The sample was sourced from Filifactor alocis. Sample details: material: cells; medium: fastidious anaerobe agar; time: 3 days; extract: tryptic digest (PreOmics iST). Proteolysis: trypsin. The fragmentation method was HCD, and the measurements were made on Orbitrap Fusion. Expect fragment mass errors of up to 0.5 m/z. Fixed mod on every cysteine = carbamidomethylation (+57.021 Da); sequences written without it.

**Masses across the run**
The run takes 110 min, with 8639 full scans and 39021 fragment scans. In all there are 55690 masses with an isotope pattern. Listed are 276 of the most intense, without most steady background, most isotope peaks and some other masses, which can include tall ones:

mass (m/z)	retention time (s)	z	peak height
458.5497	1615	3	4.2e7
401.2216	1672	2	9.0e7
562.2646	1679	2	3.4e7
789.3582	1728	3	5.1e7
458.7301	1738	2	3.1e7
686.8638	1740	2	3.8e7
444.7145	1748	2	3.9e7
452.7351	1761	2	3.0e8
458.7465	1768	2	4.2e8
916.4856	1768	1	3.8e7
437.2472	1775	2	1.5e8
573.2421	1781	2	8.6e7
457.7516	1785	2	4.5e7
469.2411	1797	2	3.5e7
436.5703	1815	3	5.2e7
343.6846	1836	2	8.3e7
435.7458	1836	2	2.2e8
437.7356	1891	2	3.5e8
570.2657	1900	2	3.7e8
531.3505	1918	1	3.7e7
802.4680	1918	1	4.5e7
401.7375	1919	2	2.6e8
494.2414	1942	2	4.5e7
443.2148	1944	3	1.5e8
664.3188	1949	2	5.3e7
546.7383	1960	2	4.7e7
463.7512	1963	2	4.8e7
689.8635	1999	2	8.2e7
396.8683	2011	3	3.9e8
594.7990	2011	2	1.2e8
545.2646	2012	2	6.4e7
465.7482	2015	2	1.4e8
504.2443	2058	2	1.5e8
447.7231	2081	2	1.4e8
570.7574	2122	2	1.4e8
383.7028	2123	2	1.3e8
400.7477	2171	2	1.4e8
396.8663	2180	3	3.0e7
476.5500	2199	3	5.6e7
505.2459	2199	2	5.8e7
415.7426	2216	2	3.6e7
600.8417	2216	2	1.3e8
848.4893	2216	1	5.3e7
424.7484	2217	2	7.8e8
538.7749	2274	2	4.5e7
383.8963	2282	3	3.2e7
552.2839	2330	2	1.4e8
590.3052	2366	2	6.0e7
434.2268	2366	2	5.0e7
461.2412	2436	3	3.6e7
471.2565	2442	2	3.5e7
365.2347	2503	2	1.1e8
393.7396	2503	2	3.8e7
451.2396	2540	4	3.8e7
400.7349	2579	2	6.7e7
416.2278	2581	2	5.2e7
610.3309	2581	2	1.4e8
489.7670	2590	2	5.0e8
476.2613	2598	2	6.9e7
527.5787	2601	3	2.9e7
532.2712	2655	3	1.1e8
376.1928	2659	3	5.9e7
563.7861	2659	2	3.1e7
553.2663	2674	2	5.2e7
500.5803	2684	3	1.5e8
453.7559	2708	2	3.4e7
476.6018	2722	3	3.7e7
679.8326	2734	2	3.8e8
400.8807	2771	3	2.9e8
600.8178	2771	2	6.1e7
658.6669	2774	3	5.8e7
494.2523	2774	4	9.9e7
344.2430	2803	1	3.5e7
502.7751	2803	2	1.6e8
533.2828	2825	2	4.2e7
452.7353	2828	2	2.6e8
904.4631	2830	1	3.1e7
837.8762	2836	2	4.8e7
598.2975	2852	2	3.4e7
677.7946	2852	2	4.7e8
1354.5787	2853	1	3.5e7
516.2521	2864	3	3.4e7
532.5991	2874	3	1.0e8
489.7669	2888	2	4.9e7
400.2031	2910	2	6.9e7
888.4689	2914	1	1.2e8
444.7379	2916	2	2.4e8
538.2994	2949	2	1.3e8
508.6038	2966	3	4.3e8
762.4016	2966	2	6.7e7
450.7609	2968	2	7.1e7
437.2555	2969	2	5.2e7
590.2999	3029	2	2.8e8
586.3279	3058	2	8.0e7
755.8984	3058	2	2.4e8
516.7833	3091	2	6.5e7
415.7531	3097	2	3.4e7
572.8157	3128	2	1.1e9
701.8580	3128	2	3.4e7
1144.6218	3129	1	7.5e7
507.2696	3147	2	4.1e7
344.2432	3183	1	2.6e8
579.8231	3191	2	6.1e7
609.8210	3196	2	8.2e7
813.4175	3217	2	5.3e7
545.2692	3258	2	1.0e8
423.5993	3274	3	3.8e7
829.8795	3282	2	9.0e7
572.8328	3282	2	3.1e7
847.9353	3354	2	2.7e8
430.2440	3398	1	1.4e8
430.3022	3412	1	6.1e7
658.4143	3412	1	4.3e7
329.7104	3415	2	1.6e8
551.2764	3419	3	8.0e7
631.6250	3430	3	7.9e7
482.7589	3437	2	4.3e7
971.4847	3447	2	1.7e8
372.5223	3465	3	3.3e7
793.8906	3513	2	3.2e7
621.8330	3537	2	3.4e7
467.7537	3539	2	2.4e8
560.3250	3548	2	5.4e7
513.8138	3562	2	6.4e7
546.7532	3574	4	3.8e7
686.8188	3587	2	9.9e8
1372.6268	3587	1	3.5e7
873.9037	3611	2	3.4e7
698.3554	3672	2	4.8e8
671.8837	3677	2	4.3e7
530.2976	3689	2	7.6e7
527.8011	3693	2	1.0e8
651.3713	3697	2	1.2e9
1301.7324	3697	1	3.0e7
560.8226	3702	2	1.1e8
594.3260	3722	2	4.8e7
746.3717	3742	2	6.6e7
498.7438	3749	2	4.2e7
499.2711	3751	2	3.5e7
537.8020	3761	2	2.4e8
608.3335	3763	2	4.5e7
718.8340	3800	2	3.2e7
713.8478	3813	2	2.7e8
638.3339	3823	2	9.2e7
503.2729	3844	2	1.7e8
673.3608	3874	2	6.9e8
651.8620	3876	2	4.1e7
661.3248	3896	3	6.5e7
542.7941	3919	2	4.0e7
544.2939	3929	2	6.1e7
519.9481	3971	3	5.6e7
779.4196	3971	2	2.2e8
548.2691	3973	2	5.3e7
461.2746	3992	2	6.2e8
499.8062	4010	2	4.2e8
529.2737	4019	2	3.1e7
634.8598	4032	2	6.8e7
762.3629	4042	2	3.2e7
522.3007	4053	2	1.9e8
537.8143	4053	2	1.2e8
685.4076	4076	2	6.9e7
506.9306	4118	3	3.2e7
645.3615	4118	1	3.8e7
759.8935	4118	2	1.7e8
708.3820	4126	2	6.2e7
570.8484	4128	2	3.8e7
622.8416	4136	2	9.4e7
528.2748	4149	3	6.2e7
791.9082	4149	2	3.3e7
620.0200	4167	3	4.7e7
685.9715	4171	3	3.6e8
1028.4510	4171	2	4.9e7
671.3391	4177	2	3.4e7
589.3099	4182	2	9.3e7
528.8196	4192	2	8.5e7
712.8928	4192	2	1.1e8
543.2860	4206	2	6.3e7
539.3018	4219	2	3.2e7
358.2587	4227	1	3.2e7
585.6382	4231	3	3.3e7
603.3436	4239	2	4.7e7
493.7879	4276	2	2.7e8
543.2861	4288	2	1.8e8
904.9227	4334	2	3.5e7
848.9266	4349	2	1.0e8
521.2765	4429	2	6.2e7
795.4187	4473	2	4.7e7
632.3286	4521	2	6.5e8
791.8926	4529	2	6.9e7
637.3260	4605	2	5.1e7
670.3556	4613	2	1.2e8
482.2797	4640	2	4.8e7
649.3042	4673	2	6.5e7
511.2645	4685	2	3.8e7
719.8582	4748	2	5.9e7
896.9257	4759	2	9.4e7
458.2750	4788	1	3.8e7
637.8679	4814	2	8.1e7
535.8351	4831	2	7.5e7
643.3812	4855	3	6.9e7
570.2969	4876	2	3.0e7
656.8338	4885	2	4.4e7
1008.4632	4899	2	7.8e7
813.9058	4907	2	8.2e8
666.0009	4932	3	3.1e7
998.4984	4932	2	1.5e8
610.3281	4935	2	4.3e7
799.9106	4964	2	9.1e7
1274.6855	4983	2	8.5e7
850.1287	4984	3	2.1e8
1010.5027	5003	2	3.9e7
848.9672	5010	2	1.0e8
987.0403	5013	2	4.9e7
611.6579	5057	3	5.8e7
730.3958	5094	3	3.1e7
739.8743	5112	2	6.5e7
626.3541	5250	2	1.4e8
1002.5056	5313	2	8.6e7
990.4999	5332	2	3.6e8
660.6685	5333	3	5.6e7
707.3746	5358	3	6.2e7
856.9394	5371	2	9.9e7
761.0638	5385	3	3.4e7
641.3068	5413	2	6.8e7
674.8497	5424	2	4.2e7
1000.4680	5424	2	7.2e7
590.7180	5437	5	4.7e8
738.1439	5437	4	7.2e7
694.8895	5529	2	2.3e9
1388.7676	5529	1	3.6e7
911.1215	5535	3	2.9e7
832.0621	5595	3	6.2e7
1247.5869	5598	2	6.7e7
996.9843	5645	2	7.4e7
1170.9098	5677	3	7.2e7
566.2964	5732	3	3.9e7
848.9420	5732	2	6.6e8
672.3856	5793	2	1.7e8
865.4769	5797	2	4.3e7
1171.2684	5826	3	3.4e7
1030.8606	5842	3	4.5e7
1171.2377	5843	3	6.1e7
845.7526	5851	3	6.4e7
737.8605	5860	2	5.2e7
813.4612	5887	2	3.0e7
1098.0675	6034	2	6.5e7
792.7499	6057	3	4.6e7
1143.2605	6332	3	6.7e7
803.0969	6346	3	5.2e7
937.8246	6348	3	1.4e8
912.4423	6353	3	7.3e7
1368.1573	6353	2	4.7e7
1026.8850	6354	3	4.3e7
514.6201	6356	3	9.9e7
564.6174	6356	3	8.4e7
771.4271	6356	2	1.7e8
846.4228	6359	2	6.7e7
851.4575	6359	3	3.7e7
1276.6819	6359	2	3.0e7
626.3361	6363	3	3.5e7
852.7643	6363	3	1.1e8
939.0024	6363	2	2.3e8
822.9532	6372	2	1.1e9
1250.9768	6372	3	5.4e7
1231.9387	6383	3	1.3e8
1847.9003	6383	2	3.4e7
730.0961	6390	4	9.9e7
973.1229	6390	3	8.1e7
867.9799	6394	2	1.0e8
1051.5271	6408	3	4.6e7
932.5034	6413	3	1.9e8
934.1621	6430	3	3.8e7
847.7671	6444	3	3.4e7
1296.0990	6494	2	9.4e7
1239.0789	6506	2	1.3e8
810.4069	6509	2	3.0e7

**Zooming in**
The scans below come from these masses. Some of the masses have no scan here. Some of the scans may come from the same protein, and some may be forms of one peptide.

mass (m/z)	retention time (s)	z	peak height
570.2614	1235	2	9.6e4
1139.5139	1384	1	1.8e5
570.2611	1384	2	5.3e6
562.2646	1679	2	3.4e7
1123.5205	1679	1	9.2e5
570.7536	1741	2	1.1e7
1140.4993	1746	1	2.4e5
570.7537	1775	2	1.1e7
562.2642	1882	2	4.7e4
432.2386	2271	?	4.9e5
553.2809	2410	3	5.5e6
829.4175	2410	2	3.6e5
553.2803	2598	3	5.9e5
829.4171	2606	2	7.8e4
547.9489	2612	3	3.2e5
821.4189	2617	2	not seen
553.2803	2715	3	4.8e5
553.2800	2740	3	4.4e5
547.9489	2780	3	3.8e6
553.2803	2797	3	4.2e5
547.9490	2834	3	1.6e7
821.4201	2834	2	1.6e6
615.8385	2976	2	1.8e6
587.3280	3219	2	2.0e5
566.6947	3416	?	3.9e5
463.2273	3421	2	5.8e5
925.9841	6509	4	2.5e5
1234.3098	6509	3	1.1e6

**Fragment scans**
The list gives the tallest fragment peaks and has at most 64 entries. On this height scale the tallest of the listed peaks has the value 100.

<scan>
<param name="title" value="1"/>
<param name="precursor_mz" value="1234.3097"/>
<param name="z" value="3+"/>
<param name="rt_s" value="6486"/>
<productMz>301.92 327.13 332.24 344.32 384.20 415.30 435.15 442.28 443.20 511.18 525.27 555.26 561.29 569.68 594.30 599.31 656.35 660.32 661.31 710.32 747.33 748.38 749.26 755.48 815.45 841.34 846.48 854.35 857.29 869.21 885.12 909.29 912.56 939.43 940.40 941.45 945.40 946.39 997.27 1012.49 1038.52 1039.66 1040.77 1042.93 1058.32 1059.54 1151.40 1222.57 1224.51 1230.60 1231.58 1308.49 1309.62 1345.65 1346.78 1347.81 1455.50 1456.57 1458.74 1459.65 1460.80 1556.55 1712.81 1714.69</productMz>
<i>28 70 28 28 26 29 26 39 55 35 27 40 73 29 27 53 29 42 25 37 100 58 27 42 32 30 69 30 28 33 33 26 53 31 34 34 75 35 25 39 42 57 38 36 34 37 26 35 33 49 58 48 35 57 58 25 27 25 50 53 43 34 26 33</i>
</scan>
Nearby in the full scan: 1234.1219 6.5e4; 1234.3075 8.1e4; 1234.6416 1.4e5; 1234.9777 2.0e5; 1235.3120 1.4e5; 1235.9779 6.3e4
ID: AIADALGVEVVWNQENLTATFIDGDIVVSVTQNAK
Estimated probability: 0.99
Alternatives: -
Peak annotations:
* 332.24 = y3
* 561.29 = y5
* 660.32 = y6
* 747.33 = y7
* 846.48 = y8
* 945.40 = y9
* 1230.60 = y12
* 1345.65 = y13
* 1458.74 = y14
* 940.40 = y18++
* 555.26 = b6
* 939.43 = b10
* 1038.52 = b11
* 1224.51 = b12
* 594.30 = b7-H2O
* 1039.66 = b20-H2O++
* 442.28 = b5 or y4-H2O
* 748.38 = y7 isotope
* 946.39 = y9 isotope
* 1346.78 = y13 isotope
* 1459.65 = y14 isotope

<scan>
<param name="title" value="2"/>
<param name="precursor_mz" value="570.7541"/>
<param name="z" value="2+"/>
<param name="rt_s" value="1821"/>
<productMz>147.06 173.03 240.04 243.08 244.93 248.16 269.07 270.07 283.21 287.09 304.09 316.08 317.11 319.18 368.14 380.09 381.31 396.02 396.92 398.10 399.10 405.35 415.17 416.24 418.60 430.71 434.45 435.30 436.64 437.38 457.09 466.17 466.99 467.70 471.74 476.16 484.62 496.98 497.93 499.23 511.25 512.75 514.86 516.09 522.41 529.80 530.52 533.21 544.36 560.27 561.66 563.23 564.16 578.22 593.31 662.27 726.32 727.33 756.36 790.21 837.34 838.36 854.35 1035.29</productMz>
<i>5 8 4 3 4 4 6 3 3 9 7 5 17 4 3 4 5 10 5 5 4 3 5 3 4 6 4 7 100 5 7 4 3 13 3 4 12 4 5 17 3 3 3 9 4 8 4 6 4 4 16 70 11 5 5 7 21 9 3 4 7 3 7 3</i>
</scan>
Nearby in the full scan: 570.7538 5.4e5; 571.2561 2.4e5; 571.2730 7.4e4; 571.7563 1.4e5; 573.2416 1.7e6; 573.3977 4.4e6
ID: N(deam)GNQYPM(ox)ATK
Estimated probability: 0.99
Alternatives: -
Peak annotations:
* 147.06 = y1
* 248.16 = y2
* 319.18 = y3
* 466.17 = y4
* 563.23 = y5
* 726.32 = y6
* 854.35 = y7
* 484.62 = y8++
* 173.03 = b2
* 287.09 = b3
* 415.17 = b4
* 578.22 = b5
* 837.34 = y7-NH3
* 269.07 = b3-H2O
* 398.10 = b4-NH3
* 560.27 = b5-H2O
* 561.66 = precursor-H2O++
* 564.16 = y5 isotope
* 727.33 = y6 isotope
* 838.36 = y7-NH3 isotope

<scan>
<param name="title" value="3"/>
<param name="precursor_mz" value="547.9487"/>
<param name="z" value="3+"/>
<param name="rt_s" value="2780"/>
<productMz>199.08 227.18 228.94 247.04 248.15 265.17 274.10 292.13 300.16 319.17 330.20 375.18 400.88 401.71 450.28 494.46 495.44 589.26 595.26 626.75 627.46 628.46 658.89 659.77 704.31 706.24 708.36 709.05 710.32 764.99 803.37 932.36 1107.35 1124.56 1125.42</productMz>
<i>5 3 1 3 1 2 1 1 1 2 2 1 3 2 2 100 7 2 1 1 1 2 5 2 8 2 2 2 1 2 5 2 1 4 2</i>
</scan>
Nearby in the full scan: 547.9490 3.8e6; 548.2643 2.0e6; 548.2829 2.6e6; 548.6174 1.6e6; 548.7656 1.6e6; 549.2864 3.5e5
ID: ILYKN(deam)GNQYPMATK
Estimated probability: 0.55
Alternatives: ILYKNGNQ(deam)YPMATK (confidence 0.20); ILYKNGN(deam)QYPMATK (confidence 0.10)
Peak annotations, assuming the first:
* 1124.56 = y10
* 227.18 = b2
* 199.08 = a2
* 1125.42 = y10 isotope

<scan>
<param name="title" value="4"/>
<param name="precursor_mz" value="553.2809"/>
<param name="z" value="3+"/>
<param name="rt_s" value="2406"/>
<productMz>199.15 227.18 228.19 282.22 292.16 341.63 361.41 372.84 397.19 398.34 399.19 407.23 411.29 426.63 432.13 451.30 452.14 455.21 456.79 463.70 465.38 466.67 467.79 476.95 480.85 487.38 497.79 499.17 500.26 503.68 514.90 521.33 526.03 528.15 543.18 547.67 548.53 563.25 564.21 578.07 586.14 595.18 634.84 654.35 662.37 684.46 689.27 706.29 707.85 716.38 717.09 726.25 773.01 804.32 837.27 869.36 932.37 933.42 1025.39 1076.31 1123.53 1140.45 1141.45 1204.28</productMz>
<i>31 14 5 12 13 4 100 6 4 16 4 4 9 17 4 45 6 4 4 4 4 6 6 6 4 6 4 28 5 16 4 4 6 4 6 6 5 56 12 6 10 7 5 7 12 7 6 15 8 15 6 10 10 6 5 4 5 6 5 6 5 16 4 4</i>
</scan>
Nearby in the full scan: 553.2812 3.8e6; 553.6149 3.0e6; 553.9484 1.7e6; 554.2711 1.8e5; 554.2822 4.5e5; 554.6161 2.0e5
Compared with scan 2, the neutral mass is about 517.33 Da heavier. Recurring here: that scan's y5 and y6. Shifted by that mass: that scan's b3 to 804.32 (b7 here), b4 to 932.37 (b8 here).
ID: ILYKN(deam)GNQYPM(ox)ATK
Estimated probability: 0.65
Alternatives: ILYKNGN(deam)QYPM(ox)ATK (confidence 0.30)
Peak annotations, assuming the first:
* 563.25 = y5
* 282.22 = y5++
* 726.25 = y6
* 1025.39 = y9
* 1140.45 = y10
* 634.84 = y11++
* 716.38 = y12++
* 773.01 = y13++
* 227.18 = b2
* 804.32 = b7
* 932.37 = b8
* 466.67 = b8++
* 706.29 = b12++
* 199.15 = a2
* 662.37 = a6
* 564.21 = y5 isotope
* 1141.45 = y10 isotope

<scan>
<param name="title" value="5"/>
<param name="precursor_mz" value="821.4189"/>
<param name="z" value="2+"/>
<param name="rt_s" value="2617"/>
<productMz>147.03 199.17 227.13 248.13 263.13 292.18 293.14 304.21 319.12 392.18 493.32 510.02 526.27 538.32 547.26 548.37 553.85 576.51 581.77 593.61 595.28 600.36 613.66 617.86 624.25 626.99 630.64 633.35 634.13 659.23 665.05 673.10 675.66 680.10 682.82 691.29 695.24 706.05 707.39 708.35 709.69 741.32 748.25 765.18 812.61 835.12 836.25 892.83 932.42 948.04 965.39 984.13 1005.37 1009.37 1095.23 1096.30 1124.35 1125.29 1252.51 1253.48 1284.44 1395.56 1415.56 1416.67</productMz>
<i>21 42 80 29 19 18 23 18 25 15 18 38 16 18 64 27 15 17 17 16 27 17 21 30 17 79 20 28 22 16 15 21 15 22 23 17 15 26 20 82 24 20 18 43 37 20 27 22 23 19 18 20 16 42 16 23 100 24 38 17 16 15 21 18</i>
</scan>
Compared with scan 2, the neutral mass is about 501.33 Da heavier. The peaks in common include that scan's y1, y2 and y3.
ID: ILYKN(deam)GNQYPMATK
Estimated probability: 0.99
Alternatives: -
Peak annotations:
* 147.03 = y1
* 248.13 = y2
* 319.12 = y3
* 547.26 = y5
* 1009.37 = y9
* 1124.35 = y10
* 1252.51 = y11
* 626.99 = y11++
* 1415.56 = y12
* 708.35 = y12++
* 765.18 = y13++
* 227.13 = b2
* 633.35 = b5
* 932.42 = b8
* 617.86 = y11-H2O++
* 199.17 = a2
* 812.61 = precursor-H2O++
* 548.37 = y5 isotope
* 1125.29 = y10 isotope
* 1253.48 = y11 isotope
* 1416.67 = y12 isotope

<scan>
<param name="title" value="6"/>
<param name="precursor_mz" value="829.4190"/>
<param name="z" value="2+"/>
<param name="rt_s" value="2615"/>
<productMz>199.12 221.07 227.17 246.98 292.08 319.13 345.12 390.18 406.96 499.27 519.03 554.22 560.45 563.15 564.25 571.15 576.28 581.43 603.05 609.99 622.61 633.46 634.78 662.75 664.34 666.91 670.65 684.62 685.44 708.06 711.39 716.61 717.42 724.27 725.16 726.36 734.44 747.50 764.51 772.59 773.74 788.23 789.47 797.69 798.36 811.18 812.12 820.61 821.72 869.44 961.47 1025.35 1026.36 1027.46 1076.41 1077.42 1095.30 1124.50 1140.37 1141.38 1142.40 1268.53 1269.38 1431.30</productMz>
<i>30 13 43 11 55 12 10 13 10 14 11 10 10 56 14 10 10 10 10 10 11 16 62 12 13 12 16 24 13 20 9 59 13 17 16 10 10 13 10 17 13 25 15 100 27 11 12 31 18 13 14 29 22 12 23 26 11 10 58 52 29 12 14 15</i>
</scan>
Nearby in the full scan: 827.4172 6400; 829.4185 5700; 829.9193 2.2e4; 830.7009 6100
Against scan 5, this peptide measures about 16.00 Da heavier. Recurring here: scan 5's b2 and y3. Moved by the same mass, divided by the ion's charge: scan 5's y5 to 563.15, y9 to 1025.35, y10 to 1140.37, y11 to 1268.53, y11++ to 634.78.
ID: ILYKN(deam)GNQYPM(ox)ATK
Estimated probability: 0.90
Alternatives: -
Peak annotations:
* 319.13 = y3
* 563.15 = y5
* 1025.35 = y9
* 1140.37 = y10
* 1268.53 = y11
* 634.78 = y11++
* 716.61 = y12++
* 227.17 = b2
* 390.18 = b3
* 1095.30 = b9
* 1077.42 = b9-H2O
* 199.12 = a2
* 820.61 = precursor-H2O++
* 564.25 = y5 isotope
* 1026.36 = y9 isotope
* 1141.38 = y10 isotope

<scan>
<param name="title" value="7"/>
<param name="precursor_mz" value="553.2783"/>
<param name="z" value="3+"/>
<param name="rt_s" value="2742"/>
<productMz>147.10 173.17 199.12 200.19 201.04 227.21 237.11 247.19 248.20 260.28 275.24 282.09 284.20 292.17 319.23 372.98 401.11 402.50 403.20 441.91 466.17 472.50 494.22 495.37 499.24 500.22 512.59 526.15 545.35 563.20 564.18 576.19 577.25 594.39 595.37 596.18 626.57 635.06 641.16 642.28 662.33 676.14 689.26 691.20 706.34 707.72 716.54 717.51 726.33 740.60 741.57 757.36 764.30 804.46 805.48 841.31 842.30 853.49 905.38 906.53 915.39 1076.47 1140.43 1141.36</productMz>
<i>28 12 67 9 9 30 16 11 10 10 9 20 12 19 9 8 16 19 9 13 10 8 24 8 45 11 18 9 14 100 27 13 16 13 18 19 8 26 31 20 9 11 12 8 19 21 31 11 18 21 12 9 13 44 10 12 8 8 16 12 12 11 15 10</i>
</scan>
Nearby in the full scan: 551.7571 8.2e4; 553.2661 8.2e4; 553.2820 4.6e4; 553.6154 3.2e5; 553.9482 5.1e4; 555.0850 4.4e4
The same neutral mass as scan 6, in a different charge state, but 2 min later. Shared peaks include that scan's b2, y3, y5, y10, y11++ and y12++.
ID: ILYKN(deam)GNQYPM(ox)ATK
Estimated probability: 0.50
Alternatives: ILYKNGN(deam)QYPM(ox)ATK (confidence 0.45)
Peak annotations, assuming the first:
* 147.10 = y1
* 319.23 = y3
* 466.17 = y4
* 563.20 = y5
* 282.09 = y5++
* 726.33 = y6
* 1140.43 = y10
* 635.06 = y11++
* 716.54 = y12++
* 227.21 = b2
* 804.46 = b7
* 403.20 = b7++
* 626.57 = y11-NH3++
* 199.12 = a2
* 564.18 = y5 isotope
* 805.48 = b7 isotope
* 1141.36 = y10 isotope

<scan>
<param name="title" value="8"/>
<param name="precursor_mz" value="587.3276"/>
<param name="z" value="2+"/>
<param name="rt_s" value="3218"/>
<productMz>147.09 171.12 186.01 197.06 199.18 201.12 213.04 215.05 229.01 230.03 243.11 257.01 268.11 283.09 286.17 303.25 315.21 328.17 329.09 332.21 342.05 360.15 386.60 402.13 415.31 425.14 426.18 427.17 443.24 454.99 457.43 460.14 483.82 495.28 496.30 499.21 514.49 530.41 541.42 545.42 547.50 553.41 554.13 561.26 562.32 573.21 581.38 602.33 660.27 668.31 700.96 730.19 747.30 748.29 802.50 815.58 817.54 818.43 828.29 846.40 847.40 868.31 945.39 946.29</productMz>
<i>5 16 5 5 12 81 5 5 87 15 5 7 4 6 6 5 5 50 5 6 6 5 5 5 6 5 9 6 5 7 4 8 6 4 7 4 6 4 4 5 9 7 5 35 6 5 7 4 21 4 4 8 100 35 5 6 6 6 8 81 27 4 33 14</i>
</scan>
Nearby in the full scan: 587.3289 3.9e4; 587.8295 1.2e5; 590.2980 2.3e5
Relative to scan 1, this peptide measures about 2527.27 Da lighter. The peaks in common include scan 1's y3, y5, y6, y7, y8 and y9.
ID: DIVVSVTQNAK
Estimated probability: 0.99
Alternatives: -
Peak annotations:
* 147.09 = y1
* 332.21 = y3
* 460.14 = y4
* 561.26 = y5
* 660.27 = y6
* 747.30 = y7
* 846.40 = y8
* 945.39 = y9
* 229.01 = b2
* 328.17 = b3
* 427.17 = b4
* 730.19 = y7-NH3
* 828.29 = y8-H2O
* 201.12 = a2
* 562.32 = y5 isotope
* 748.29 = y7 isotope
* 847.40 = y8 isotope
* 946.29 = y9 isotope

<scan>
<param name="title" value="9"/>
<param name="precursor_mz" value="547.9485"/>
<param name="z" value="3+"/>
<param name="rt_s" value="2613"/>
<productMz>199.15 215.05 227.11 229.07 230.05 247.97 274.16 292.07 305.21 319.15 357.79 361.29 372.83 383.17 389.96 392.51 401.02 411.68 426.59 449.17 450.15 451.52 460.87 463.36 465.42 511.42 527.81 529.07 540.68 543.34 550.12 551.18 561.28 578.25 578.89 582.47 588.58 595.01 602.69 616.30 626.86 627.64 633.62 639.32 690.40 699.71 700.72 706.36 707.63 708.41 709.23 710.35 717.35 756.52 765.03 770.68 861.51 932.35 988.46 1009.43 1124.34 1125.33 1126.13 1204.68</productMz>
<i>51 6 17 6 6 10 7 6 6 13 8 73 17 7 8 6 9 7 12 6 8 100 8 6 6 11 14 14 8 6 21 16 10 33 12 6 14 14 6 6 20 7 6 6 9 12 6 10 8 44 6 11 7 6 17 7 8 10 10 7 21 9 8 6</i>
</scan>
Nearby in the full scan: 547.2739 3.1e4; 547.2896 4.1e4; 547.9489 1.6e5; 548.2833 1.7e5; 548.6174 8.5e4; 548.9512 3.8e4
The same neutral mass as scan 5, in a different charge state and at about the same time. Shared peaks include that scan's b8, y2, y3, y9, y10, y11++, y12++ and y13++.
ID: ILYKN(deam)GNQYPMATK
Estimated probability: 0.98
Alternatives: -
Peak annotations:
* 247.97 = y2
* 319.15 = y3
* 450.15 = y4
* 274.16 = y5++
* 710.35 = y6
* 1009.43 = y9
* 1124.34 = y10
* 626.86 = y11++
* 708.41 = y12++
* 765.03 = y13++
* 227.11 = b2
* 389.96 = b3
* 690.40 = b6
* 932.35 = b8
* 230.05 = y2-H2O
* 529.07 = y5-H2O
* 616.30 = b5-NH3
* 199.15 = a2
* 1125.33 = y10 isotope

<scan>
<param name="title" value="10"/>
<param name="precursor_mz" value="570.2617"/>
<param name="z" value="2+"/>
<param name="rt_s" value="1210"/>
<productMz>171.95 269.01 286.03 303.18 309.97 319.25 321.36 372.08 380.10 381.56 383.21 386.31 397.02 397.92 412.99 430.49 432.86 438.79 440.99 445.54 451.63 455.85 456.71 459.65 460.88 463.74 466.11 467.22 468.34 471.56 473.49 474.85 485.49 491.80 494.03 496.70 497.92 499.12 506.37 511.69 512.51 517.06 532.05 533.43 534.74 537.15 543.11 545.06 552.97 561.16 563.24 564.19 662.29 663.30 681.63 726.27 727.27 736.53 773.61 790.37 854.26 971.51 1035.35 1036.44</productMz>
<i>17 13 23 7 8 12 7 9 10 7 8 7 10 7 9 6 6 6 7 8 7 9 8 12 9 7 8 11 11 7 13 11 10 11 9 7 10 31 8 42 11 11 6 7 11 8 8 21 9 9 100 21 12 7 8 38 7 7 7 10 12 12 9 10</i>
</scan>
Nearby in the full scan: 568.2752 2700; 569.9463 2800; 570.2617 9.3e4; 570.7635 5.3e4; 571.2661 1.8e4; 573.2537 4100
Relative to scan 2, this peptide measures about 0.98 Da lighter. Shared peaks include that scan's y3, y4, y5, y6 and y7.
ID: NGNQYPM(ox)ATK
Estimated probability: 0.99
Alternatives: -
Peak annotations:
* 319.25 = y3
* 466.11 = y4
* 563.24 = y5
* 726.27 = y6
* 854.26 = y7
* 171.95 = b2
* 286.03 = b3
* 269.01 = b3-NH3
* 397.02 = b4-NH3
* 561.16 = precursor-H2O++
* 564.19 = y5 isotope
* 727.27 = y6 isotope

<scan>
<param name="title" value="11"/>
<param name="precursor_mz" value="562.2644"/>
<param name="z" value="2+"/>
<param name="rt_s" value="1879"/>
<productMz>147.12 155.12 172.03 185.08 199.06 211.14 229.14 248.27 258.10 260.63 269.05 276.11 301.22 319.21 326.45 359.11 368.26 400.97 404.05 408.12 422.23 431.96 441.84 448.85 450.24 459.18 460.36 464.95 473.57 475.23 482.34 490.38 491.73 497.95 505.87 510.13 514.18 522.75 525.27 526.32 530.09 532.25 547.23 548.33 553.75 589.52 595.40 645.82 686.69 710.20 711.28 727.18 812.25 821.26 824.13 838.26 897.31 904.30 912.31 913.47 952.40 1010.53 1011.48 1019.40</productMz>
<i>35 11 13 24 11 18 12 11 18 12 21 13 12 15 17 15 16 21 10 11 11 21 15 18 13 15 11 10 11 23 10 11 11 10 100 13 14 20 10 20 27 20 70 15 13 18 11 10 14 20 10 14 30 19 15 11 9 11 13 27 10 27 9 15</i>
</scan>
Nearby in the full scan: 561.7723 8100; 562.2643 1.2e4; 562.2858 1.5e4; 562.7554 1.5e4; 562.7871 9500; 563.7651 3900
Compared with scan 10, the neutral mass is about 15.99 Da lighter. Recurring here: that scan's b2 and y3. Moved by the same mass: scan 10's y4 to 450.24, y5 to 547.23, y6 to 710.20, y7 to 838.26.
ID: NGNQYPMATK
Estimated probability: 0.99
Alternatives: -
Peak annotations:
* 147.12 = y1
* 248.27 = y2
* 319.21 = y3
* 450.24 = y4
* 547.23 = y5
* 710.20 = y6
* 838.26 = y7
* 952.40 = y8
* 172.03 = b2
* 155.12 = b2-NH3
* 269.05 = b3-NH3
* 258.10 = a3
* 548.33 = y5 isotope
* 711.28 = y6 isotope

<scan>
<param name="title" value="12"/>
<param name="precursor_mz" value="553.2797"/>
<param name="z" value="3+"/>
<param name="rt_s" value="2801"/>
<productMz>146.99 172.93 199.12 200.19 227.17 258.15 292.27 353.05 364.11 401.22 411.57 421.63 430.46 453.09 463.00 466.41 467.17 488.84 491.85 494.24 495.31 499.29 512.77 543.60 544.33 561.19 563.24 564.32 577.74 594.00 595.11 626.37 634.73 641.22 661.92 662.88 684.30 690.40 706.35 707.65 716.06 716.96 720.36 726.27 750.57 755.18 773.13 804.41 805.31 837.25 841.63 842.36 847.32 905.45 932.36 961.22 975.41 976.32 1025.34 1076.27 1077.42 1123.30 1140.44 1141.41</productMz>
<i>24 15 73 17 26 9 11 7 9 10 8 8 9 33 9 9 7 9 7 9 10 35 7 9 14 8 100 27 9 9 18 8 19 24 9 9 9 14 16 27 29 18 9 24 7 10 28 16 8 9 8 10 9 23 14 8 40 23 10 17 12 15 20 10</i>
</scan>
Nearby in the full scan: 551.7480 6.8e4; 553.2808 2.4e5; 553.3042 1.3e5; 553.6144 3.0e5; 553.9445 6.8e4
Same neutral mass as scan 6, in a different charge state, but 3 min later. The peaks in common include that scan's b2, y5, y9, y10 and y11++.
ID: ILYKN(deam)GNQYPM(ox)ATK
Estimated probability: 0.95
Alternatives: -
Peak annotations:
* 146.99 = y1
* 563.24 = y5
* 726.27 = y6
* 1025.34 = y9
* 1140.44 = y10
* 634.73 = y11++
* 773.13 = y13++
* 227.17 = b2
* 690.40 = b6
* 804.41 = b7
* 932.36 = b8
* 199.12 = a2
* 564.32 = y5 isotope
* 805.31 = b7 isotope
* 1141.41 = y10 isotope

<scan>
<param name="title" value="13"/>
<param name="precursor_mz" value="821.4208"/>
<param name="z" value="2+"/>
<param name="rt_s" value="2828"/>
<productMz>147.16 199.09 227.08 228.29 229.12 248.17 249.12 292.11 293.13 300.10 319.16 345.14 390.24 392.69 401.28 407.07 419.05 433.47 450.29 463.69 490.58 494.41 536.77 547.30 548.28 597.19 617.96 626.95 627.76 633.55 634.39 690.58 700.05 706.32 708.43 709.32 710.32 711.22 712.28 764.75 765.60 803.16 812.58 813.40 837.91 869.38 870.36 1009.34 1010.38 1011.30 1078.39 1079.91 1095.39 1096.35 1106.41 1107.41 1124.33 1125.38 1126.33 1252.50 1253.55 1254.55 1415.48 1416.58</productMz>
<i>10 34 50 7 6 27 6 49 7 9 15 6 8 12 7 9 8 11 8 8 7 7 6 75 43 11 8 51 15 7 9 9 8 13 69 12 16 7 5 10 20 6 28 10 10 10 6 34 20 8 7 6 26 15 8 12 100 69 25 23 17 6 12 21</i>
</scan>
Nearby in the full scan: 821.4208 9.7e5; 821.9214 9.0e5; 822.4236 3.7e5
Same neutral mass as scan 9, at another charge, but 4 min later. Recurring here: that scan's y3, y4, y6, y9, y10, y11++, y12++ and y13++.
ID: ILYKN(deam)GNQYPMATK
Estimated probability: 0.90
Alternatives: -
Peak annotations:
* 147.16 = y1
* 248.17 = y2
* 319.16 = y3
* 450.29 = y4
* 547.30 = y5
* 710.32 = y6
* 1009.34 = y9
* 1124.33 = y10
* 1252.50 = y11
* 626.95 = y11++
* 1415.48 = y12
* 708.43 = y12++
* 764.75 = y13++
* 227.08 = b2
* 390.24 = b3
* 1095.39 = b9
* 1106.41 = y10-H2O
* 1107.41 = y10-NH3
* 617.96 = y11-H2O++
* 1078.39 = b9-NH3
* 199.09 = a2
* 812.58 = precursor-H2O++
* 711.22 = y6 isotope
* 1010.38 = y9 isotope
* 1096.35 = b9 isotope
* 1125.38 = y10 isotope
* 1253.55 = y11 isotope

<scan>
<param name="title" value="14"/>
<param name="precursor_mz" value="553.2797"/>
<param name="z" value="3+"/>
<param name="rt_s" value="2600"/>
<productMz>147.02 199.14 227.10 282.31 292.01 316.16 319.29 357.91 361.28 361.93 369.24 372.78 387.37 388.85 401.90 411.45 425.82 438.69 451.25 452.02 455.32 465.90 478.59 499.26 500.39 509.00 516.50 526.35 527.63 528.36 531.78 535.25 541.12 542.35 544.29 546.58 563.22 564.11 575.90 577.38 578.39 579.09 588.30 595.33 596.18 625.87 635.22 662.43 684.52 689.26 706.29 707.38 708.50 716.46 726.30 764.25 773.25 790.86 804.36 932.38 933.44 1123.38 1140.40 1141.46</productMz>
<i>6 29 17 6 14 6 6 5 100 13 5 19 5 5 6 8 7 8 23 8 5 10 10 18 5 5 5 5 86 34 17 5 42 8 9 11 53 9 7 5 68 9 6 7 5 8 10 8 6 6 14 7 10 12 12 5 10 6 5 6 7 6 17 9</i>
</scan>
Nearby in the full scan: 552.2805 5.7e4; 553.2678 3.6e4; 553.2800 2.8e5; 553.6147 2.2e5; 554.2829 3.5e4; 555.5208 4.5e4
ID: ILYKN(deam)GNQYPM(ox)ATK
Estimated probability: 0.50
Alternatives: ILYKNGN(deam)QYPM(ox)ATK (confidence 0.45)
Peak annotations, assuming the first:
* 147.02 = y1
* 563.22 = y5
* 726.30 = y6
* 1140.40 = y10
* 635.22 = y11++
* 716.46 = y12++
* 773.25 = y13++
* 227.10 = b2
* 804.36 = b7
* 932.38 = b8
* 706.29 = b12++
* 1123.38 = y10-NH3
* 625.87 = y11-H2O++
* 199.14 = a2
* 564.11 = y5 isotope
* 1141.46 = y10 isotope

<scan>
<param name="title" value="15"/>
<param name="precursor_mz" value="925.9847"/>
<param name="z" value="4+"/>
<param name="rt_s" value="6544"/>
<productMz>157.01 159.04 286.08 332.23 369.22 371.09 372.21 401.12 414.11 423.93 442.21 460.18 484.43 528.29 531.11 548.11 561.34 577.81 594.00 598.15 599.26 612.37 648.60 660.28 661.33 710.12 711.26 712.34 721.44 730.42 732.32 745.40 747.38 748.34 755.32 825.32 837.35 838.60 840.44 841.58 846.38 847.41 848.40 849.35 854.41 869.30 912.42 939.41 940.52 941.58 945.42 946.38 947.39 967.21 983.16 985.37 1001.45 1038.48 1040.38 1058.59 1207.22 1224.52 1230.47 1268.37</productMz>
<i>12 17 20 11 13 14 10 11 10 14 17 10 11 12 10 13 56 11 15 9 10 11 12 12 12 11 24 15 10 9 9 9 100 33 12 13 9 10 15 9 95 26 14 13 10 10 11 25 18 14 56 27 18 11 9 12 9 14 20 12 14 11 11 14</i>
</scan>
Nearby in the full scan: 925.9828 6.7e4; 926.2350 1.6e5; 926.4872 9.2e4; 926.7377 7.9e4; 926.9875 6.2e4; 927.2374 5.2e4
The same neutral mass as scan 1, in a different charge state. Recurring here: scan 1's b11, b12, y3, y5, y6, y7, y8 and y9.
ID: AIADALGVEVVWNQENLTATFIDGDIVVSVTQNAK
Estimated probability: 0.99
Alternatives: -
Peak annotations:
* 332.23 = y3
* 460.18 = y4
* 561.34 = y5
* 660.28 = y6
* 747.38 = y7
* 846.38 = y8
* 945.42 = y9
* 1058.59 = y10
* 371.09 = b4
* 612.37 = b7
* 711.26 = b8
* 840.44 = b9
* 939.41 = b10
* 1038.48 = b11
* 1224.52 = b12
* 912.42 = b17++
* 157.01 = a2
* 414.11 = a5
* 442.21 = b5 or y4-H2O
* 159.04 = immonium W
* 748.34 = y7 isotope
* 841.58 = b9 isotope
* 847.41 = y8 isotope
* 940.52 = b10 isotope
* 946.38 = y9 isotope

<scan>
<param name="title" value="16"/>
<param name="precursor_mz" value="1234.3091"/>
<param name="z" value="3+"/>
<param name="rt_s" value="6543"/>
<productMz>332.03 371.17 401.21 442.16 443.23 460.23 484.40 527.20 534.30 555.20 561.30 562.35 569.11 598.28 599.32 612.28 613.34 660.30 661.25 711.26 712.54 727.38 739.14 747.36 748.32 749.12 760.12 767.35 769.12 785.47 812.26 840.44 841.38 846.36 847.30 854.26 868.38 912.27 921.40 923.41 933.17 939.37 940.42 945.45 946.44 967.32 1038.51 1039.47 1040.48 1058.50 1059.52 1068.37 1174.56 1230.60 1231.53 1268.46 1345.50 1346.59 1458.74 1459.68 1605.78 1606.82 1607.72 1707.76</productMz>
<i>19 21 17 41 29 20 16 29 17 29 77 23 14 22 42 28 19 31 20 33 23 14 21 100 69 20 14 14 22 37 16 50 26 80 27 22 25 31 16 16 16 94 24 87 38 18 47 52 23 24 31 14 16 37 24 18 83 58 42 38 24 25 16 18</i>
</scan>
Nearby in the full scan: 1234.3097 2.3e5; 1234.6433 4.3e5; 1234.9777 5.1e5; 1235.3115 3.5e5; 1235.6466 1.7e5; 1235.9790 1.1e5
The same precursor as scan 1. Shared peaks include that scan's y5, y6, y7, y8, y9, y12, y13 and y14.
ID: AIADALGVEVVWNQENLTATFIDGDIVVSVTQNAK
Estimated probability: 0.99
Alternatives: -
Peak annotations:
* 332.03 = y3
* 460.23 = y4
* 561.30 = y5
* 660.30 = y6
* 747.36 = y7
* 846.36 = y8
* 945.45 = y9
* 1058.50 = y10
* 1230.60 = y12
* 1345.50 = y13
* 1458.74 = y14
* 1605.78 = y15
* 371.17 = b4
* 442.16 = b5
* 555.20 = b6
* 612.28 = b7
* 711.26 = b8
* 840.44 = b9
* 939.37 = b10
* 1038.51 = b11
* 912.27 = b17++
* 921.40 = b10-H2O
* 1039.47 = b20-H2O++
* 527.20 = a6
* 562.35 = y5 isotope
* 841.38 = b9 isotope
* 847.30 = y8 isotope
* 940.42 = b10 isotope
* 946.44 = y9 isotope
* 1231.53 = y12 isotope
* 1346.59 = y13 isotope
* 1459.68 = y14 isotope
* 1606.82 = y15 isotope

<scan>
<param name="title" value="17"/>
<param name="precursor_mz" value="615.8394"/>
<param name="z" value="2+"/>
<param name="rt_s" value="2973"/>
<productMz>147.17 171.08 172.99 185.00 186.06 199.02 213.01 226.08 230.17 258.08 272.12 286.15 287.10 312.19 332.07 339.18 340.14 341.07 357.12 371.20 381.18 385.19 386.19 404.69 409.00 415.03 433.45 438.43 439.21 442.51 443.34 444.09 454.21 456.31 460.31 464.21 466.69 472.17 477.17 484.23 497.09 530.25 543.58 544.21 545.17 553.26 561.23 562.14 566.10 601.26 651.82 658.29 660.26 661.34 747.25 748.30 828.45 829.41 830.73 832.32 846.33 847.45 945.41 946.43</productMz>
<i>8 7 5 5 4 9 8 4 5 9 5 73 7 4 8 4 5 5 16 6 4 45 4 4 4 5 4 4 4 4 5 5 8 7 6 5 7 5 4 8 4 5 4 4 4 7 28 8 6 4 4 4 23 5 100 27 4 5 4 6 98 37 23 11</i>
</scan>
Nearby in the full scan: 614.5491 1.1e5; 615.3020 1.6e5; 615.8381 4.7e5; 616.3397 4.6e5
Relative to scan 8, the neutral mass is about 57.02 Da heavier. The peaks in common include that scan's y1, y3, y4, y5, y6, y7, y8 and y9. Moved by the same mass: that scan's b2 to 286.15 (b3 here), b3 to 385.19 (b4 here), b4 to 484.23 (b5 here).
ID: GDIVVSVTQNAK
Estimated probability: 0.99
Alternatives: -
Peak annotations:
* 147.17 = y1
* 332.07 = y3
* 460.31 = y4
* 561.23 = y5
* 660.26 = y6
* 747.25 = y7
* 846.33 = y8
* 945.41 = y9
* 172.99 = b2
* 286.15 = b3
* 385.19 = b4
* 484.23 = b5
* 544.21 = y5-NH3
* 828.45 = y8-H2O
* 829.41 = y8-NH3
* 553.26 = b6-H2O
* 258.08 = a3
* 357.12 = a4
* 456.31 = a5
* 386.19 = b4 isotope
* 562.14 = y5 isotope
* 661.34 = y6 isotope
* 748.30 = y7 isotope
* 847.45 = y8 isotope
* 946.43 = y9 isotope

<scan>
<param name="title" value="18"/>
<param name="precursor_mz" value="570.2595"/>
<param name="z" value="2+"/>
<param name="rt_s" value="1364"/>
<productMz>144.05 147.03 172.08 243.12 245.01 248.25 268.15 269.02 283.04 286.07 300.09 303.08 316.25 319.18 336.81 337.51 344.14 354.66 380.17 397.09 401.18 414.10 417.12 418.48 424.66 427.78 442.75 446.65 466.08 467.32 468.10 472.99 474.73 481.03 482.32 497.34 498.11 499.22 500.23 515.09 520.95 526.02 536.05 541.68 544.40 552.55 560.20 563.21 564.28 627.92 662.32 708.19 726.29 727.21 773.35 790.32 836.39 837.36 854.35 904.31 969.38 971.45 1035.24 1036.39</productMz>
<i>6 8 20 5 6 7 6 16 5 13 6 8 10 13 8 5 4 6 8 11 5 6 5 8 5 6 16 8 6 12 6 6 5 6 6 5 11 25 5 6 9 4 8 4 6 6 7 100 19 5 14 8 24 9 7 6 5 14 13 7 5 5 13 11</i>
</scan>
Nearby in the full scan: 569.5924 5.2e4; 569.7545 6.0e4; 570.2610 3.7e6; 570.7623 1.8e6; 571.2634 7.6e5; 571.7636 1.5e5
The same precursor as scan 10, but 3 min later. Shared peaks include scan 10's b2, b3, y3, y4, y5, y6 and y7.
ID: NGNQYPM(ox)ATK
Estimated probability: 0.99
Alternatives: -
Peak annotations:
* 147.03 = y1
* 248.25 = y2
* 319.18 = y3
* 466.08 = y4
* 563.21 = y5
* 726.29 = y6
* 854.35 = y7
* 427.78 = y7++
* 172.08 = b2
* 286.07 = b3
* 414.10 = b4
* 708.19 = y6-H2O
* 836.39 = y7-H2O
* 837.36 = y7-NH3
* 268.15 = b3-H2O
* 269.02 = b3-NH3
* 397.09 = b4-NH3
* 560.20 = b5-NH3
* 144.05 = a2
* 564.28 = y5 isotope
* 727.21 = y6 isotope

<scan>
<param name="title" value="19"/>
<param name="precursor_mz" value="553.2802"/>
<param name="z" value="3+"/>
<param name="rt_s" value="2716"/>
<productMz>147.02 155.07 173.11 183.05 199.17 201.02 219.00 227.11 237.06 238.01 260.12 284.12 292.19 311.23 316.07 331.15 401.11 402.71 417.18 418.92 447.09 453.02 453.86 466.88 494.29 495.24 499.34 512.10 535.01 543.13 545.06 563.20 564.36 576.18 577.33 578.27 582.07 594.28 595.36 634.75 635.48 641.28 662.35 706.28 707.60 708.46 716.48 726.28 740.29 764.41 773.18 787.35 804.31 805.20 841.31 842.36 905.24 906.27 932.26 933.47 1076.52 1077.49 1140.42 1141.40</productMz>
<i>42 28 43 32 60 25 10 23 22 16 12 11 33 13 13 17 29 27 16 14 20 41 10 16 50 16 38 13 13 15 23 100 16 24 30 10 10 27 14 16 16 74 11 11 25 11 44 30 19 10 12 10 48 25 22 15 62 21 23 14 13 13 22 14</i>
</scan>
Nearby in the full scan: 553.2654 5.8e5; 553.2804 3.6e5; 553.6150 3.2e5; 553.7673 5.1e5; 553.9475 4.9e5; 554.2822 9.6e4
Same precursor as scan 12. The peaks in common include that scan's b2, b7, y1, y5, y6, y10 and y11++.
ID: ILYKN(deam)GNQYPM(ox)ATK
Estimated probability: 0.85
Alternatives: ILYKNGN(deam)QYPM(ox)ATK (confidence 0.15)
Peak annotations, assuming the first:
* 147.02 = y1
* 563.20 = y5
* 726.28 = y6
* 1140.42 = y10
* 634.75 = y11++
* 716.48 = y12++
* 227.11 = b2
* 804.31 = b7
* 402.71 = b7++
* 466.88 = b8++
* 706.28 = b12++
* 1077.49 = b9-H2O
* 199.17 = a2
* 662.35 = a6
* 564.36 = y5 isotope
* 805.20 = b7 isotope
* 1141.40 = y10 isotope

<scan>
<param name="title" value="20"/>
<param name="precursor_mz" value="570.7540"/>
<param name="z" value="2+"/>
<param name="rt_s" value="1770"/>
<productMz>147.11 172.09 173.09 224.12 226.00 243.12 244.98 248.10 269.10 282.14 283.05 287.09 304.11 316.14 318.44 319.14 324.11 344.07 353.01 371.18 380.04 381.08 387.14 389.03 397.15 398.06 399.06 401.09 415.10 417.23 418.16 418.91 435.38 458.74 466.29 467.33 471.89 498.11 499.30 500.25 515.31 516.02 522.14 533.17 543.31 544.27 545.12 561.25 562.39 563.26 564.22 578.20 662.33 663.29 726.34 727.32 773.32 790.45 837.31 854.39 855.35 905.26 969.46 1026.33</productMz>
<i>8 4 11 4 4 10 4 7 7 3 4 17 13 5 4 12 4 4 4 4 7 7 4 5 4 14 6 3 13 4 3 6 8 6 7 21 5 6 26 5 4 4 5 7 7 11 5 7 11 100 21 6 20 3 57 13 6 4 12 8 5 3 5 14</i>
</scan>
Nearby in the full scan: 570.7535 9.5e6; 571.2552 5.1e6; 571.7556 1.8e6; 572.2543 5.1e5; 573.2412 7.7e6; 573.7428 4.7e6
Same precursor as scan 2. The peaks in common include that scan's b5, y1, y2, y3, y4, y5, y6 and y7.
ID: N(deam)GNQYPM(ox)ATK
Estimated probability: 0.60
Alternatives: NGN(deam)QYPM(ox)ATK (confidence 0.40)
Peak annotations, assuming the first:
* 147.11 = y1
* 248.10 = y2
* 319.14 = y3
* 466.29 = y4
* 563.26 = y5
* 282.14 = y5++
* 726.34 = y6
* 854.39 = y7
* 173.09 = b2
* 287.09 = b3
* 415.10 = b4
* 578.20 = b5
* 837.31 = y7-NH3
* 269.10 = b3-H2O
* 397.15 = b4-H2O
* 398.06 = b4-NH3
* 561.25 = b5-NH3
* 387.14 = a4
* 564.22 = y5 isotope
* 727.32 = y6 isotope
* 855.35 = y7 isotope

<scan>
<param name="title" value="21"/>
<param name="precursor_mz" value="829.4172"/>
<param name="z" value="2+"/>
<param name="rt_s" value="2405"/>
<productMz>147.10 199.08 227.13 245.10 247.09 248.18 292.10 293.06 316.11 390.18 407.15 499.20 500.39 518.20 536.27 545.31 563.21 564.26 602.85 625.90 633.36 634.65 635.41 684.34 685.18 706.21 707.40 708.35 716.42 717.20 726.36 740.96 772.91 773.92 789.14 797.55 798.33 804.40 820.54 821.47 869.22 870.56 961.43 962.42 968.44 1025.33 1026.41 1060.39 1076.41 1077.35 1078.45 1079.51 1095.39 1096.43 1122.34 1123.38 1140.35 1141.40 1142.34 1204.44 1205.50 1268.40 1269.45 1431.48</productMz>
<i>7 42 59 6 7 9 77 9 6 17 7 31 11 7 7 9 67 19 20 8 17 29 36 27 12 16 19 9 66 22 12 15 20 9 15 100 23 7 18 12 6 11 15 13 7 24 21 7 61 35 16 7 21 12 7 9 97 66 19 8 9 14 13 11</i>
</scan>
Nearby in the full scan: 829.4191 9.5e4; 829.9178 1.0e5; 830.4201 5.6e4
The same neutral mass as scan 19, at another charge, but 5 min earlier. Recurring here: scan 19's b2, b7, y1, y5, y6, y10, y11++ and y12++.
ID: ILYKN(deam)GNQYPM(ox)ATK
Estimated probability: 0.98
Alternatives: -
Peak annotations:
* 147.10 = y1
* 248.18 = y2
* 563.21 = y5
* 726.36 = y6
* 968.44 = y8
* 1025.33 = y9
* 1140.35 = y10
* 1268.40 = y11
* 634.65 = y11++
* 1431.48 = y12
* 716.42 = y12++
* 772.91 = y13++
* 227.13 = b2
* 390.18 = b3
* 518.20 = b4
* 633.36 = b5
* 804.40 = b7
* 1095.39 = b9
* 1122.34 = y10-H2O
* 1123.38 = y10-NH3
* 625.90 = y11-H2O++
* 707.40 = y12-H2O++
* 199.08 = a2
* 820.54 = precursor-H2O++
* 564.26 = y5 isotope
* 1096.43 = b9 isotope
* 1141.40 = y10 isotope
* 1269.45 = y11 isotope

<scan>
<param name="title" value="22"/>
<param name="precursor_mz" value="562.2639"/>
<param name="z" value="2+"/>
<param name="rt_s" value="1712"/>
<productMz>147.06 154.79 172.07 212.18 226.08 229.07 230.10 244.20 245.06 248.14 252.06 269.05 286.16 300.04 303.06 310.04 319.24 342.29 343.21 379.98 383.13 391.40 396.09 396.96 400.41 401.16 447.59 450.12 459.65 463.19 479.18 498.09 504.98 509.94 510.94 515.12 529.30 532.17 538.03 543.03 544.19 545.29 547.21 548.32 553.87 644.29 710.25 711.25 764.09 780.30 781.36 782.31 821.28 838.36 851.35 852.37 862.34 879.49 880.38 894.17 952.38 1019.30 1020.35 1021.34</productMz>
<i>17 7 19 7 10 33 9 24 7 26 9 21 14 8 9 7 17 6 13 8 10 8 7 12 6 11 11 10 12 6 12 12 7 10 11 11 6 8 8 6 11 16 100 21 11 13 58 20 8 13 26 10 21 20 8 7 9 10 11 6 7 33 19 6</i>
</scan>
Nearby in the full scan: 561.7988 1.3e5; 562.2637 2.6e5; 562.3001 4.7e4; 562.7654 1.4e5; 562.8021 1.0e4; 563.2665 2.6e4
The same precursor as scan 11, but 3 min earlier. The peaks in common include that scan's y1, y2, y3, y4, y5, y6, y7 and y8.
ID: NGNQYPMATK
Estimated probability: 0.99
Alternatives: -
Peak annotations:
* 147.06 = y1
* 248.14 = y2
* 319.24 = y3
* 450.12 = y4
* 547.21 = y5
* 710.25 = y6
* 838.36 = y7
* 952.38 = y8
* 172.07 = b2
* 286.16 = b3
* 529.30 = y5-H2O
* 269.05 = b3-NH3
* 396.09 = b4-H2O
* 548.32 = y5 isotope
* 711.25 = y6 isotope

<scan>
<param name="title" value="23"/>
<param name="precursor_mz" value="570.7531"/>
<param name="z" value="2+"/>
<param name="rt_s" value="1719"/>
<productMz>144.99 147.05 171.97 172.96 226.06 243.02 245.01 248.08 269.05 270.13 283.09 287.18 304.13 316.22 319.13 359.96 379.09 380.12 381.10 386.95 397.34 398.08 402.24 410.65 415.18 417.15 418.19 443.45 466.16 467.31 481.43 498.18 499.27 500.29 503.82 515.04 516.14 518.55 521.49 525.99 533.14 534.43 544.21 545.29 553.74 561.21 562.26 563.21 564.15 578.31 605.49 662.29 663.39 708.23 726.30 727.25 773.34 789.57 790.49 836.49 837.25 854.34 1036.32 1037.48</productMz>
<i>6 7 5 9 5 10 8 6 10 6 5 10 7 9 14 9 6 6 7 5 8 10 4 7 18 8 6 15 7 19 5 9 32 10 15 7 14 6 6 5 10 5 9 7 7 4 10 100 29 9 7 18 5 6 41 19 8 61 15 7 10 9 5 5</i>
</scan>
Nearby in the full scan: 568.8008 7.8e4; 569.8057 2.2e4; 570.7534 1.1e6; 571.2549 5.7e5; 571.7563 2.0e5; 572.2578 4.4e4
The same precursor as scan 2, but 2 min earlier. Shared peaks include that scan's b5, y1, y2, y3, y4, y5, y6 and y7.
ID: N(deam)GNQYPM(ox)ATK
Estimated probability: 0.95
Alternatives: -
Peak annotations:
* 147.05 = y1
* 248.08 = y2
* 319.13 = y3
* 466.16 = y4
* 563.21 = y5
* 726.30 = y6
* 854.34 = y7
* 172.96 = b2
* 287.18 = b3
* 415.18 = b4
* 578.31 = b5
* 708.23 = y6-H2O
* 836.49 = y7-H2O
* 837.25 = y7-NH3
* 269.05 = b3-H2O
* 398.08 = b4-NH3
* 561.21 = b5-NH3
* 144.99 = a2
* 564.15 = y5 isotope
* 727.25 = y6 isotope

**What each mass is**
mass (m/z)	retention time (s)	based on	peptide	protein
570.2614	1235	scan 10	NGNQYPM(ox)ATK	Copper amine oxidase domain protein (D6GSY8)
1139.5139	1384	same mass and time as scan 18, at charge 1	NGNQYPM(ox)ATK	Copper amine oxidase domain protein (D6GSY8)
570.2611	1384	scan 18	NGNQYPM(ox)ATK	Copper amine oxidase domain protein (D6GSY8)
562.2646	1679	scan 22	NGNQYPMATK	Copper amine oxidase domain protein (D6GSY8)
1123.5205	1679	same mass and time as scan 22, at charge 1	NGNQYPMATK	Copper amine oxidase domain protein (D6GSY8)
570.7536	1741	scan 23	N(deam)GNQYPM(ox)ATK	Copper amine oxidase domain protein (D6GSY8)
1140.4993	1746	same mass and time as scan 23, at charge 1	N(deam)GNQYPM(ox)ATK	Copper amine oxidase domain protein (D6GSY8)
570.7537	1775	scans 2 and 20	N(deam)GNQYPM(ox)ATK	Copper amine oxidase domain protein (D6GSY8)
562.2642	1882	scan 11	NGNQYPMATK	Copper amine oxidase domain protein (D6GSY8)
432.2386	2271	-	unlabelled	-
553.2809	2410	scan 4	ILYKN(deam)GNQYPM(ox)ATK (site uncertain)	Copper amine oxidase domain protein (D6GSY8)
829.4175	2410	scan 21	ILYKN(deam)GNQYPM(ox)ATK	Copper amine oxidase domain protein (D6GSY8)
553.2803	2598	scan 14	ILYKN(deam)GNQYPM(ox)ATK (site uncertain)	Copper amine oxidase domain protein (D6GSY8)
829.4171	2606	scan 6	ILYKN(deam)GNQYPM(ox)ATK	Copper amine oxidase domain protein (D6GSY8)
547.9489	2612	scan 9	ILYKN(deam)GNQYPMATK	Copper amine oxidase domain protein (D6GSY8)
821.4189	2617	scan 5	ILYKN(deam)GNQYPMATK	Copper amine oxidase domain protein (D6GSY8)
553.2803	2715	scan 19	ILYKN(deam)GNQYPM(ox)ATK (site uncertain)	Copper amine oxidase domain protein (D6GSY8)
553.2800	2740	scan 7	ILYKN(deam)GNQYPM(ox)ATK (site uncertain)	Copper amine oxidase domain protein (D6GSY8)
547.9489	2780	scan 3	ILYKN(deam)GNQYPMATK (site uncertain)	Copper amine oxidase domain protein (D6GSY8)
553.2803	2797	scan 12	ILYKN(deam)GNQYPM(ox)ATK	Copper amine oxidase domain protein (D6GSY8)
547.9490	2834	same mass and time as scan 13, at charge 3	ILYKN(deam)GNQYPMATK	Copper amine oxidase domain protein (D6GSY8)
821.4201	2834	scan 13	ILYKN(deam)GNQYPMATK	Copper amine oxidase domain protein (D6GSY8)
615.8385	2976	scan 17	GDIVVSVTQNAK	Copper amine oxidase domain protein (D6GSY8)
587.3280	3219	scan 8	DIVVSVTQNAK	Copper amine oxidase domain protein (D6GSY8)
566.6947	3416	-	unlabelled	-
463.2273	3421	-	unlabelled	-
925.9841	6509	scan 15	AIADALGVEVVWNQENLTATFIDGDIVVSVTQNAK	Copper amine oxidase domain protein (D6GSY8)
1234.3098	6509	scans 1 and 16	AIADALGVEVVWNQENLTATFIDGDIVVSVTQNAK	Copper amine oxidase domain protein (D6GSY8)

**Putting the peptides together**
- Scans 1, 2, 3, 4, 5, 6, 7, 8, 9, 10, 11, 12, 13, 14, 15, 16, 17, 18, 19, 20, 21, 22 and 23: 5 peptides of Copper amine oxidase domain protein (HMPREF0389_01225, D6GSY8). These scans cover residues 618-666 of its 732 residues.